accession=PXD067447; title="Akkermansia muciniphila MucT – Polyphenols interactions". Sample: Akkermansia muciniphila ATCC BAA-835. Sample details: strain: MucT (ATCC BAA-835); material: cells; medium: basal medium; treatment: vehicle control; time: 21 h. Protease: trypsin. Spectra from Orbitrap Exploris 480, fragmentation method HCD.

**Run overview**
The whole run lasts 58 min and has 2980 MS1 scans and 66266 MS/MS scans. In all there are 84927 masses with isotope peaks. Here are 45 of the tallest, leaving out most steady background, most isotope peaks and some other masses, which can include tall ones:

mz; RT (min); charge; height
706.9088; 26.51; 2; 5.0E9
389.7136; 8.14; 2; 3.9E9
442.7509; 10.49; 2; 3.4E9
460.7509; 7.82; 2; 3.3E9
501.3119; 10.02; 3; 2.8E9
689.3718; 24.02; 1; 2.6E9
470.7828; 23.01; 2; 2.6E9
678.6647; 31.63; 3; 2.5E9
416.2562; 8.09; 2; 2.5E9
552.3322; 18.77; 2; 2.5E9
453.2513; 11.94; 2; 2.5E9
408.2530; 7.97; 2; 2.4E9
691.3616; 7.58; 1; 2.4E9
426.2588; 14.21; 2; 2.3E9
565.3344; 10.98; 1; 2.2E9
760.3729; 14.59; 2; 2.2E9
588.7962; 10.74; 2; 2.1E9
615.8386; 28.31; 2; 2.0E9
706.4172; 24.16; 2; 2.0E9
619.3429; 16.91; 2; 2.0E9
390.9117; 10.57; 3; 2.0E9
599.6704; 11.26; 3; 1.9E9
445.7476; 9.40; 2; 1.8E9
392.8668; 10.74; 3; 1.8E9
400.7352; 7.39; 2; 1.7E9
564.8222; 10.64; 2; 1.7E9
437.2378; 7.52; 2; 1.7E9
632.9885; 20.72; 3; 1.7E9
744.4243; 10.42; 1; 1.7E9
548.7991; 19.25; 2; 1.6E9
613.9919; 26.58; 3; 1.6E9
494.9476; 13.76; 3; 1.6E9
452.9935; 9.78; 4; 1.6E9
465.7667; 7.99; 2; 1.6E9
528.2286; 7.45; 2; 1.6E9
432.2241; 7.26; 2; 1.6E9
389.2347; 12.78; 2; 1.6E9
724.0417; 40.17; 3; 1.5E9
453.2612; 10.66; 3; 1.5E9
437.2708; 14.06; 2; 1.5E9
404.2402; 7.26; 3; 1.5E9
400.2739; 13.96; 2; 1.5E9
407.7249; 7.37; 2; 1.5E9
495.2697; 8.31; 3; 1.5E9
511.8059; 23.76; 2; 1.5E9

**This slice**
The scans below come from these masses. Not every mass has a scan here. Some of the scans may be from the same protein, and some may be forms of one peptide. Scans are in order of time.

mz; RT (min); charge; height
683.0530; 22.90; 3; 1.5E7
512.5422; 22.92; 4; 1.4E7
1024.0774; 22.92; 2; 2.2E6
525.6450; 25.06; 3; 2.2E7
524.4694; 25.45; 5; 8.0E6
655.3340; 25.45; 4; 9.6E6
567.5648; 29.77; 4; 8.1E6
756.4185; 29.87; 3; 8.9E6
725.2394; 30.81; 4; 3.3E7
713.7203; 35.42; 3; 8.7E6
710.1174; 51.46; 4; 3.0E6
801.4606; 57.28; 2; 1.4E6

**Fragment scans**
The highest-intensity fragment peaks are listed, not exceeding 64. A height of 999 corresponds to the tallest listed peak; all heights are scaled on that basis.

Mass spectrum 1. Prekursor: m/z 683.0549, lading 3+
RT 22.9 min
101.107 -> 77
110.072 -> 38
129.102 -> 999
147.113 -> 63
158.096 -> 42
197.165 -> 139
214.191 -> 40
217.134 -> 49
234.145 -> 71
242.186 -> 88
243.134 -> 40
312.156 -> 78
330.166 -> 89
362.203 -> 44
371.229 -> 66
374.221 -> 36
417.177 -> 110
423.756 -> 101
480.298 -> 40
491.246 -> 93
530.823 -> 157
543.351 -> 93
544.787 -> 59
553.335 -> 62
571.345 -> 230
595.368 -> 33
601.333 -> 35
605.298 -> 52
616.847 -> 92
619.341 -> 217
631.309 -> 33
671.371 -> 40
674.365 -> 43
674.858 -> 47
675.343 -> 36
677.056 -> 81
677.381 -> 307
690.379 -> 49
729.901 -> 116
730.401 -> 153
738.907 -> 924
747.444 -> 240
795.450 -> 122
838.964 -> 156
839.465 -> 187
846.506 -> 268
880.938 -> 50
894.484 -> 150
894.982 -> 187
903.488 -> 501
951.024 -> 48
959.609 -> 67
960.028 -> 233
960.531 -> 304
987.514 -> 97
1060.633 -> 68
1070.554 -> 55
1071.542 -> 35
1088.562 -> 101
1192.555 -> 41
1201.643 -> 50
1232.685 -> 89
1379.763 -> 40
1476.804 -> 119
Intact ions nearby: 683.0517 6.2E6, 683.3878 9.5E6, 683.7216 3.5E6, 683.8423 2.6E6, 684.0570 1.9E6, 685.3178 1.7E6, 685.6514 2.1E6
Interpretation: KIESLPFGDTIVKKEQSK
Assignment confidence: 0.99
Protein: site-specific DNA-methyltransferase (cytosine-N(4)-specific) (Amuc_0325, B2UMV9)
Fragment ions: {"147.113": "y1", "234.145": "y2", "362.203": "y3", "491.246": "y4", "619.341": "y5", "374.221": "y6²⁺", "846.506": "y7", "423.756": "y7²⁺", "480.298": "y8²⁺", "1060.633": "y9", "530.823": "y9²⁺", "1232.685": "y11", "616.847": "y11²⁺", "1379.763": "y12", "690.379": "y12²⁺", "1476.804": "y13", "738.907": "y13²⁺", "795.450": "y14²⁺", "838.964": "y15²⁺", "903.488": "y16²⁺", "960.028": "y17²⁺", "242.186": "b2", "371.229": "b3", "571.345": "b5", "987.514": "b9", "1088.562": "b10", "544.787": "b10²⁺", "1201.643": "b11", "601.333": "b11²⁺", "951.024": "b17²⁺", "129.102": "y1-H2O", "729.901": "y13-H2O²⁺", "894.484": "y16-H2O²⁺", "553.335": "b5-H2O", "1070.554": "b10-H2O", "1071.542": "b10-NH3", "101.107": "a1", "214.191": "a2", "543.351": "a5", "677.381": "precursor-NH3³⁺", "243.134": "int(IE)", "312.156": "int(IES-H2O)", "330.166": "int(IES)", "417.177": "int(PFGD)", "631.309": "int(PFGDTI)", "730.401": "y13-H2O²⁺+i", "839.465": "y15²⁺+i", "894.982": "y16-H2O²⁺+i", "960.531": "y17²⁺+i"}

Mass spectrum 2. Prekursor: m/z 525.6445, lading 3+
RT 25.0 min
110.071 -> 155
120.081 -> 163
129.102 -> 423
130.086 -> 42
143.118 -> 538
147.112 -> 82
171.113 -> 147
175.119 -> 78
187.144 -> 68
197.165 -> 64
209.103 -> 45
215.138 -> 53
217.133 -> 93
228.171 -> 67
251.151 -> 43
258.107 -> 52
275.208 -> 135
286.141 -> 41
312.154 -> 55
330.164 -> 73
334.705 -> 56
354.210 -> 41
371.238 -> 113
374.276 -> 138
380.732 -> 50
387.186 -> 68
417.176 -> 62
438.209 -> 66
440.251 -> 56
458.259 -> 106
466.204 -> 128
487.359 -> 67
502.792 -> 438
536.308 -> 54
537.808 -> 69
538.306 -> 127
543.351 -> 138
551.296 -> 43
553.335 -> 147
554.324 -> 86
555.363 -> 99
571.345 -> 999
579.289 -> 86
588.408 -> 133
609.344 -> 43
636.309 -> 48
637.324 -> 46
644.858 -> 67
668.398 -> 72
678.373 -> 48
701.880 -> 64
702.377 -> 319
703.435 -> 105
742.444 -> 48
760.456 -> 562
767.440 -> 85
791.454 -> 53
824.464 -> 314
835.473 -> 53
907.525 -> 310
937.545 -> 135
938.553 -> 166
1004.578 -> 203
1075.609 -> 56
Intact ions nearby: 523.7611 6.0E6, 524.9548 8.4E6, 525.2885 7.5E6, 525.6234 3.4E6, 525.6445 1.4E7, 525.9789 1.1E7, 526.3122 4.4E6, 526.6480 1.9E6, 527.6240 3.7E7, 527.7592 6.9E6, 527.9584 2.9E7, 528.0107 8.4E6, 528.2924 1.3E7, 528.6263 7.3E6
Against scan 1, this peptide measures about 472.23 Da lighter. The peaks in common include scan 1's b5 and y1. Shifted by that mass, divided by the ion's charge: scan 1's y7 to 374.276 (y3 here), y9 to 588.408 (y5 here), y11 to 760.456 (y7 here), y11²⁺ to 380.732 (y7²⁺ here), y12 to 907.525 (y8 here).
Interpretation: KIESLPFGDTIVKK
Assignment confidence: 0.99
Protein: site-specific DNA-methyltransferase (cytosine-N(4)-specific) (Amuc_0325, B2UMV9)
Fragment ions: {"147.112": "y1", "275.208": "y2", "374.276": "y3", "487.359": "y4", "588.408": "y5", "703.435": "y6", "760.456": "y7", "380.732": "y7²⁺", "907.525": "y8", "1004.578": "y9", "502.792": "y9²⁺", "458.259": "b4", "571.345": "b5", "668.398": "b6", "334.705": "b6²⁺", "129.102": "y1-H2O", "130.086": "y1-NH3", "742.444": "y7-H2O", "440.251": "b4-H2O", "553.335": "b5-H2O", "543.351": "a5", "187.144": "int(TI-CO)", "215.138": "int(TI)", "228.171": "int(VK)", "312.154": "int(IES-H2O)", "330.164": "int(IES)", "387.186": "int(GDTI)", "417.176": "int(PFGD)", "120.081": "F immonium"}
Likely co-fragmented peptide: AVDAAAHLGPDALPVR/3 at m/z 524.95, with b2 171.113, y1 175.119, b3 286.141, y3 371.238, y5 555.363, b7 636.309, y7 767.440, y8 824.464, y9 937.545

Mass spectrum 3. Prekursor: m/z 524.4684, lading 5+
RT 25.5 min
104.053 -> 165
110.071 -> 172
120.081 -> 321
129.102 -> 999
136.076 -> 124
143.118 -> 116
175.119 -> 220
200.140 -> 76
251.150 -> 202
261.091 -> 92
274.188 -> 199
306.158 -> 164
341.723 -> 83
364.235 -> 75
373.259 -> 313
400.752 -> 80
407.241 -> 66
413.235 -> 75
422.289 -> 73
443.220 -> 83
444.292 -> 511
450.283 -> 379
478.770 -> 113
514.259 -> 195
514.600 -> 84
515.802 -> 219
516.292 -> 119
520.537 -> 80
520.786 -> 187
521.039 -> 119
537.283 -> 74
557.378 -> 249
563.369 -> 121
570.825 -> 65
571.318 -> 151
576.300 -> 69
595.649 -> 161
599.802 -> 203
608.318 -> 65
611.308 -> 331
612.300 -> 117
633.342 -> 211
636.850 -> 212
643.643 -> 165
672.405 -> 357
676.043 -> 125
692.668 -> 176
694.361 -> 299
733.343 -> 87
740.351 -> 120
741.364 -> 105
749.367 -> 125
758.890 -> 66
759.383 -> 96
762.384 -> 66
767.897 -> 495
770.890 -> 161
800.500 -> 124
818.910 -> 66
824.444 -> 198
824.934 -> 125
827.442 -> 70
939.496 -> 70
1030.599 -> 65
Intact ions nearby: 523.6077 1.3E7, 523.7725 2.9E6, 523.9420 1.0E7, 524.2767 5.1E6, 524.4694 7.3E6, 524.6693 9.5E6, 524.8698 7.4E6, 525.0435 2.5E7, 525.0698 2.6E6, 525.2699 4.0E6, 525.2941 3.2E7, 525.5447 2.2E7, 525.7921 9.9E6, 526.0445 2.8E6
Interpretation: MKIGIFSDLHNRTDHLEPAMHR
Assignment confidence: 0.90
Protein: Phosphodiesterase, MJ0936 family (Amuc_0099, B2ULQ0)
Fragment ions: {"175.119": "y1", "443.220": "y3", "514.259": "y4", "611.308": "y5", "306.158": "y5²⁺", "740.351": "y6", "643.643": "y16³⁺", "692.668": "y17³⁺", "749.367": "y19³⁺", "104.053": "M immonium", "110.071": "H immonium", "120.081": "F immonium"}
Likely co-fragmented peptide: AKLHIFDNQTEKDLAVVR/4 at m/z 525.04, with b2 200.140, y2 274.188, y3 373.259, y4 444.292, b4 450.283, y5 557.378, b5 563.369, y6 672.405, y7 800.500

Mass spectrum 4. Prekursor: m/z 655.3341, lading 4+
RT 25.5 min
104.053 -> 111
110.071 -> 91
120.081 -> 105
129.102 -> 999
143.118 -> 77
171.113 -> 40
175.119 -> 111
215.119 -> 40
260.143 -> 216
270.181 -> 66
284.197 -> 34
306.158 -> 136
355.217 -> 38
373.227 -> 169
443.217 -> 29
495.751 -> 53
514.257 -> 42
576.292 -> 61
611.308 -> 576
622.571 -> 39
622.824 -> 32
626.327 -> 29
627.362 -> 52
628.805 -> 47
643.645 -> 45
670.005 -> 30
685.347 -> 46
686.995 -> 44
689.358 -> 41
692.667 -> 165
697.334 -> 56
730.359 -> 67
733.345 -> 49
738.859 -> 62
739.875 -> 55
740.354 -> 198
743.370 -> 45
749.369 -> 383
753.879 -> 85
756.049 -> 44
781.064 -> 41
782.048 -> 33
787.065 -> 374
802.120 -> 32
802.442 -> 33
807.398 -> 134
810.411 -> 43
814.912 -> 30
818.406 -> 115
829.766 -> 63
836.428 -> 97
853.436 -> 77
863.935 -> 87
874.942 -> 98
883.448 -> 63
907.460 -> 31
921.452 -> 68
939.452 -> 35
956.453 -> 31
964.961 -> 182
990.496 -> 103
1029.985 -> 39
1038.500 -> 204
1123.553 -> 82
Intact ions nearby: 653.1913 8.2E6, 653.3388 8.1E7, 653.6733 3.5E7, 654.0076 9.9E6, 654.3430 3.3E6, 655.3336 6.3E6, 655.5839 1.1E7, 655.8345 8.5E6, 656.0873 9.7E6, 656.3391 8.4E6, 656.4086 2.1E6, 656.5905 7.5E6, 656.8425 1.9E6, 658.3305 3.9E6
The same neutral mass as scan 3, at another charge and at about the same time. Shared peaks include that scan's y3, y4, y5, y5²⁺, y6, y16³⁺, y17³⁺ and y19³⁺.
Interpretation: MKIGIFSDLHNRTDHLEPAMHR
Assignment confidence: 0.99
Protein: Phosphodiesterase, MJ0936 family (Amuc_0099, B2ULQ0)
Fragment ions: {"175.119": "y1", "443.217": "y3", "514.257": "y4", "611.308": "y5", "306.158": "y5²⁺", "740.354": "y6", "853.436": "y7", "990.496": "y8", "495.751": "y8²⁺", "738.859": "y12²⁺", "807.398": "y13²⁺", "863.935": "y14²⁺", "576.292": "y14³⁺", "921.452": "y15²⁺", "964.961": "y16²⁺", "643.645": "y16³⁺", "1038.500": "y17²⁺", "692.667": "y17³⁺", "730.359": "y18³⁺", "1123.553": "y19²⁺", "749.369": "y19³⁺", "787.065": "y20³⁺", "829.766": "y21³⁺", "622.571": "y21⁴⁺", "260.143": "b2", "373.227": "b3", "814.912": "b14²⁺", "883.448": "b15²⁺", "670.005": "b17³⁺", "956.453": "y16-NH3²⁺", "1029.985": "y17-NH3²⁺", "355.217": "b3-H2O", "874.942": "b15-NH3²⁺", "143.118": "int(IG-CO)", "171.113": "int(IG)", "284.197": "int(IGI)", "104.053": "M immonium", "110.071": "H immonium", "120.081": "F immonium", "622.824": "y21⁴⁺+i"}

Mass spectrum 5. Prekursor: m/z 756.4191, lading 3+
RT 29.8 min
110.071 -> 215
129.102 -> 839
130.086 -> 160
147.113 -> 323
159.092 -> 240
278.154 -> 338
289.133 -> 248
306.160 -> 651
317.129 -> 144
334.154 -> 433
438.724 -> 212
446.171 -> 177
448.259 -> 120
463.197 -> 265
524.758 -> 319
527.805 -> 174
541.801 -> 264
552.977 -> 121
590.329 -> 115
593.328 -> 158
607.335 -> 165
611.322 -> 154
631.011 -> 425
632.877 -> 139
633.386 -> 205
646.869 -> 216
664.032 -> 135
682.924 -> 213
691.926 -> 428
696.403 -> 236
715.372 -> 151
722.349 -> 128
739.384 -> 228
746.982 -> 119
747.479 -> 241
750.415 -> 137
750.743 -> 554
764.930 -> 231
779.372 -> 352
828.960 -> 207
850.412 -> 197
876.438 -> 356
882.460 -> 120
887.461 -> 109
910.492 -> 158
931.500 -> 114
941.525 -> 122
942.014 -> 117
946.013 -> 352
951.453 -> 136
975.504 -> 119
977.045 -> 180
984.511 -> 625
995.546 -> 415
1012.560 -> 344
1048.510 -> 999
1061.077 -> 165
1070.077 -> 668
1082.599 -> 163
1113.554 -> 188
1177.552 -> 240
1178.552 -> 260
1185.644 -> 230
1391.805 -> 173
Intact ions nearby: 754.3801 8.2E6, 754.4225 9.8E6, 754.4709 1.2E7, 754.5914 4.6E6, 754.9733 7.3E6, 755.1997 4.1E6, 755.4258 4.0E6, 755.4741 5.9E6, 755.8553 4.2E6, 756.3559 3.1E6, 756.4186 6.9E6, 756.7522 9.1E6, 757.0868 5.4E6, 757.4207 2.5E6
Interpretation: KDAANALRELPLVHQYAVMK
Assignment confidence: 0.99
Protein: Redoxin domain protein (Amuc_0260, B2UMF4)
Fragment ions: {"147.113": "y1", "278.154": "y2", "448.259": "y4", "611.322": "y5", "306.160": "y5²⁺", "739.384": "y6", "876.438": "y7", "438.724": "y7²⁺", "975.504": "y8", "1185.644": "y10", "593.328": "y10²⁺", "941.525": "y16²⁺", "977.045": "y17²⁺", "1012.560": "y18²⁺", "1070.077": "y19²⁺", "1082.599": "b10", "541.801": "b10²⁺", "590.329": "b11²⁺", "646.869": "b12²⁺", "1391.805": "b13", "696.403": "b13²⁺", "764.930": "b14²⁺", "828.960": "b15²⁺", "910.492": "b16²⁺", "946.013": "b17²⁺", "995.546": "b18²⁺", "1061.077": "b19²⁺", "129.102": "y1-H2O", "130.086": "y1-NH3", "722.349": "y6-NH3", "750.415": "precursor-H2O³⁺", "750.743": "precursor-NH3³⁺", "110.071": "H immonium"}

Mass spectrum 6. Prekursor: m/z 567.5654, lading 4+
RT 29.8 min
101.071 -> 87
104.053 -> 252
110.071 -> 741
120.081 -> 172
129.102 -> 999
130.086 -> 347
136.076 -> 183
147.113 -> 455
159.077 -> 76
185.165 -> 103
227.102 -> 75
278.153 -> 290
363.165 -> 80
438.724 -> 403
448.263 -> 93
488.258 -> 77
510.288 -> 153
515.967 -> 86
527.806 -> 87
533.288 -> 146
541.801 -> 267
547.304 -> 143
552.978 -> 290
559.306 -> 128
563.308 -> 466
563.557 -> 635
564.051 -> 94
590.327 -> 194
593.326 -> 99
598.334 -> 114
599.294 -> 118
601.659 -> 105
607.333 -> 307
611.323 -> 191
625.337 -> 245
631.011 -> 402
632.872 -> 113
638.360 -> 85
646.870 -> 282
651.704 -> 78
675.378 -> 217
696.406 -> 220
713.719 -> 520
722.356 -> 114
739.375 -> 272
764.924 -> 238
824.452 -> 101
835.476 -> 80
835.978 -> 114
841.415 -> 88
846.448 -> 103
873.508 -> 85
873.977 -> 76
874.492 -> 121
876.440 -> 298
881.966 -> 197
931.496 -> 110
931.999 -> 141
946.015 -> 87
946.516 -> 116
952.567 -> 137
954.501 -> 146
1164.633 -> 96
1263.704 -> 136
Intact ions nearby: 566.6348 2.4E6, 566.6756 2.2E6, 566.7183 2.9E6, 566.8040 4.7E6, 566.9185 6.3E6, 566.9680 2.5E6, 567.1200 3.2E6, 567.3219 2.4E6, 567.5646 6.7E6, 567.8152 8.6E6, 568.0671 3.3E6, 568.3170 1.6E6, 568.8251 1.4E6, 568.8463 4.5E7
Same neutral mass as scan 5, in a different charge state and at about the same time. The peaks in common include scan 5's y1, y2, y4, y5, y6, y7, y7²⁺ and y10²⁺.
Interpretation: KDAANALRELPLVHQYAVMK
Assignment confidence: 0.99
Protein: Redoxin domain protein (Amuc_0260, B2UMF4)
Fragment ions: {"147.113": "y1", "278.153": "y2", "448.263": "y4", "611.323": "y5", "739.375": "y6", "876.440": "y7", "438.724": "y7²⁺", "488.258": "y8²⁺", "593.326": "y10²⁺", "675.378": "y18³⁺", "713.719": "y19³⁺", "541.801": "b10²⁺", "590.327": "b11²⁺", "646.870": "b12²⁺", "696.406": "b13²⁺", "510.288": "b14³⁺", "552.978": "b15³⁺", "607.333": "b16³⁺", "946.015": "b17²⁺", "631.011": "b17³⁺", "129.102": "y1-H2O", "130.086": "y1-NH3", "722.356": "y6-NH3", "227.102": "b2-NH3", "533.288": "b10-NH3²⁺", "638.360": "b12-NH3²⁺", "563.308": "precursor-NH3⁴⁺", "363.165": "int(QYA)", "101.071": "Q immonium", "104.053": "M immonium", "110.071": "H immonium", "136.076": "Y immonium", "563.557": "precursor-NH3⁴⁺+i", "946.516": "b17²⁺+i"}

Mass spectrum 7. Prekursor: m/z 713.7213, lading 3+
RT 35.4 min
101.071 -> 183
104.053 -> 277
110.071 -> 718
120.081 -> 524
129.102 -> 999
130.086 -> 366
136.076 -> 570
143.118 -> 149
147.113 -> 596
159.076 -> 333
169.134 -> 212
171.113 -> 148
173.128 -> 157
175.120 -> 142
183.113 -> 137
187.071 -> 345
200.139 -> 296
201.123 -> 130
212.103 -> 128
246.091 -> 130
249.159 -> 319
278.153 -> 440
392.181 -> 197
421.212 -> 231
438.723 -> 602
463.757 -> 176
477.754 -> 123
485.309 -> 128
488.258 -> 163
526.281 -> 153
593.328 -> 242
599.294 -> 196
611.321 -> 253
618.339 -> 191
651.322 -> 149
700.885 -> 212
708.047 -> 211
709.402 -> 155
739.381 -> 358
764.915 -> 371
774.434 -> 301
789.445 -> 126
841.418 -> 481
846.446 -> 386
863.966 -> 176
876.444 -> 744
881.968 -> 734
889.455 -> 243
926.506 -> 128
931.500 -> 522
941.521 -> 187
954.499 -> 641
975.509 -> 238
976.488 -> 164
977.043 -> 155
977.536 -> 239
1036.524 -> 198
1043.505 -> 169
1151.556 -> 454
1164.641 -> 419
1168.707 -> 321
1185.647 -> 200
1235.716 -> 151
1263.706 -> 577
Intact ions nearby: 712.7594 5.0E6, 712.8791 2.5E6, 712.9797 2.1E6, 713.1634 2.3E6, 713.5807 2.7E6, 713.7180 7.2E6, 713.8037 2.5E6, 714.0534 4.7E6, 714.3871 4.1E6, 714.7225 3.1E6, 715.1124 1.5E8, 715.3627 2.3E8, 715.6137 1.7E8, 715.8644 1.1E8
Compared with scan 6, this peptide measures about 128.09 Da lighter. Recurring here: scan 6's y1, y2, y5, y6, y7, y7²⁺, y8²⁺ and y10²⁺. Shifted by that mass, divided by the ion's charge: scan 6's b10²⁺ to 477.754 (b9²⁺ here), b11²⁺ to 526.281 (b10²⁺ here), b17²⁺ to 881.968 (b16²⁺ here).
Interpretation: DAANALRELPLVHQYAVMK
Assignment confidence: 0.98
Protein: Redoxin domain protein (Amuc_0260, B2UMF4)
Fragment ions: {"147.113": "y1", "278.153": "y2", "611.321": "y5", "739.381": "y6", "876.444": "y7", "438.723": "y7²⁺", "975.509": "y8", "488.258": "y8²⁺", "1185.647": "y10", "593.328": "y10²⁺", "941.521": "y16²⁺", "977.043": "y17²⁺", "187.071": "b2", "841.418": "b8", "421.212": "b8²⁺", "954.499": "b9", "477.754": "b9²⁺", "526.281": "b10²⁺", "1164.641": "b11", "1263.706": "b12", "700.885": "b13²⁺", "764.915": "b14²⁺", "846.446": "b15²⁺", "881.968": "b16²⁺", "931.500": "b17²⁺", "129.102": "y1-H2O", "130.086": "y1-NH3", "159.076": "a2", "926.506": "a9", "1235.716": "a12", "708.047": "precursor-NH3³⁺", "143.118": "int(AV-CO)", "171.113": "int(AV)", "101.071": "Q immonium", "104.053": "M immonium", "110.071": "H immonium", "136.076": "Y immonium"}

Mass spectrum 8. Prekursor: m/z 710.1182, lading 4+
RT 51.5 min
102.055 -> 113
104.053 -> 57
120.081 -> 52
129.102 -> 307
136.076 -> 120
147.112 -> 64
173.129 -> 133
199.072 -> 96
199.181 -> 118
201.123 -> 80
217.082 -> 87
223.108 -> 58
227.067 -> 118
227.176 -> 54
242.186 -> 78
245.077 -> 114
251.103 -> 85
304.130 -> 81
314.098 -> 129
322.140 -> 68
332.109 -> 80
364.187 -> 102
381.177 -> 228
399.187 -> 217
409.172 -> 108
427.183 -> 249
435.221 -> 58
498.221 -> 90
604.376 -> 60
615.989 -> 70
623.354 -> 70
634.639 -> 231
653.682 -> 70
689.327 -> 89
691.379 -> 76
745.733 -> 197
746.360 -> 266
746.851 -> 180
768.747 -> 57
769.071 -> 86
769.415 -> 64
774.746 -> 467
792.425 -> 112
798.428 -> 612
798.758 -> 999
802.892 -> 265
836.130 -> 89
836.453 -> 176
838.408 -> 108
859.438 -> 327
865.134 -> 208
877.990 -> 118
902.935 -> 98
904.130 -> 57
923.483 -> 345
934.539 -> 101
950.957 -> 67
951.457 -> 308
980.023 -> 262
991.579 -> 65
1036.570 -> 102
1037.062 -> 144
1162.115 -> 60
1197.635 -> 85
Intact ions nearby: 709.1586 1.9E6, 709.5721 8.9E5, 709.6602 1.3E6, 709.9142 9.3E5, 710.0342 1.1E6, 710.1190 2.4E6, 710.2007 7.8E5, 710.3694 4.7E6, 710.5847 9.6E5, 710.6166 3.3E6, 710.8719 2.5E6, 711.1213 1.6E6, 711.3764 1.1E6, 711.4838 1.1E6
Interpretation: EDSLASYILKILNGSEEMRKYSYK
Assignment confidence: 0.99
Protein: Redoxin domain protein (Amuc_0260, B2UMF4)
Fragment ions: {"147.112": "y1", "689.327": "y11²⁺", "802.892": "y13²⁺", "859.438": "y14²⁺", "923.483": "y15²⁺", "615.989": "y15³⁺", "980.023": "y16²⁺", "653.682": "y16³⁺", "1036.570": "y17²⁺", "691.379": "y17³⁺", "745.733": "y18³⁺", "774.746": "y19³⁺", "798.428": "y20³⁺", "865.134": "y22³⁺", "245.077": "b2", "332.109": "b3", "129.102": "y1-H2O", "227.067": "b2-H2O", "314.098": "b3-H2O", "427.183": "b4-H2O", "498.221": "b5-H2O", "102.055": "a1", "217.082": "a2", "173.129": "int(SL-CO)", "199.181": "int(IL-CO)", "201.123": "int(SL)", "223.108": "int(SY-CO)", "227.176": "int(IL)", "242.186": "int(LK)", "251.103": "int(SY)", "304.130": "int(ASY-H2O)", "322.140": "int(ASY)", "364.187": "int(SYI)", "435.221": "int(LASY)", "104.053": "M immonium", "136.076": "Y immonium", "798.758": "y20³⁺+i", "1037.062": "y17²⁺+i"}

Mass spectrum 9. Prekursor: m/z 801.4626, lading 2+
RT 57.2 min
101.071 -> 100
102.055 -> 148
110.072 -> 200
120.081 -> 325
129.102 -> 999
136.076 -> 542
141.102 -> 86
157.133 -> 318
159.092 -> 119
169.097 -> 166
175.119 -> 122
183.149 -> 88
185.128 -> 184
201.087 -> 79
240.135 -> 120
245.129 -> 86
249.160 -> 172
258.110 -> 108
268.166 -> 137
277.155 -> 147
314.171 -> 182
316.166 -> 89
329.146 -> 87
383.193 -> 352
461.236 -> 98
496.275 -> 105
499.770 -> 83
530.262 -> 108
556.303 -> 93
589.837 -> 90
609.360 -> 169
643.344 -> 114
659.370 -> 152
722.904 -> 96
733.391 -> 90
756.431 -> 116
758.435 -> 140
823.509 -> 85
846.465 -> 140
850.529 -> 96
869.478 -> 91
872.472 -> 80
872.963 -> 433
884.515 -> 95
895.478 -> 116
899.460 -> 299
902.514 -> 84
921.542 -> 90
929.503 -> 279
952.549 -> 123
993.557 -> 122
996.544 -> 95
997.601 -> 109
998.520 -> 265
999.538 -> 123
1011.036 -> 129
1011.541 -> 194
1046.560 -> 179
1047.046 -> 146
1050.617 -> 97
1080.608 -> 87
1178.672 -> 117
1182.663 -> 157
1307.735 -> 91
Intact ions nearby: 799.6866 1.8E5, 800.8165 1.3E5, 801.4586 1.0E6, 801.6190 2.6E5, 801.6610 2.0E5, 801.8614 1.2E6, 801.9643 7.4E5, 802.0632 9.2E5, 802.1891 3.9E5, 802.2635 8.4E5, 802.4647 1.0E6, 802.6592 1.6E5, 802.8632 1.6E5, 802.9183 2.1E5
Interpretation: no reliable match

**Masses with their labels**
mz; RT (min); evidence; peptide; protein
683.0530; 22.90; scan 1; KIESLPFGDTIVKKEQSK; site-specific DNA-methyltransferase (cytosine-N(4)-specific) (B2UMV9)
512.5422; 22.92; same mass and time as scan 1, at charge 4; KIESLPFGDTIVKKEQSK; site-specific DNA-methyltransferase (cytosine-N(4)-specific) (B2UMV9)
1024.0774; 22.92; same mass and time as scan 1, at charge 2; KIESLPFGDTIVKKEQSK; site-specific DNA-methyltransferase (cytosine-N(4)-specific) (B2UMV9)
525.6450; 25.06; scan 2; KIESLPFGDTIVKK; site-specific DNA-methyltransferase (cytosine-N(4)-specific) (B2UMV9)
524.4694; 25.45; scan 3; MKIGIFSDLHNRTDHLEPAMHR; Phosphodiesterase, MJ0936 family (B2ULQ0)
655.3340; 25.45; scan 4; MKIGIFSDLHNRTDHLEPAMHR; Phosphodiesterase, MJ0936 family (B2ULQ0)
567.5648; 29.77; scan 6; KDAANALRELPLVHQYAVMK; Redoxin domain protein (B2UMF4)
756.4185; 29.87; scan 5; KDAANALRELPLVHQYAVMK; Redoxin domain protein (B2UMF4)
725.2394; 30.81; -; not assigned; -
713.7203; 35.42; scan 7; DAANALRELPLVHQYAVMK; Redoxin domain protein (B2UMF4)
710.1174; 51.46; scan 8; EDSLASYILKILNGSEEMRKYSYK; Redoxin domain protein (B2UMF4)
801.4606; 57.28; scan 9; not assigned; -

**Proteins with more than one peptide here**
- Scans 1 and 2: 2 peptides of site-specific DNA-methyltransferase (cytosine-N(4)-specific) (Amuc_0325, B2UMV9). These scans cover residues 124-141 of its 431 residues.
- Scans 5, 6, 7 and 8: 3 peptides of Redoxin domain protein (Amuc_0260, B2UMF4). These scans cover residues 637-660 and 703-722 of its 730 residues.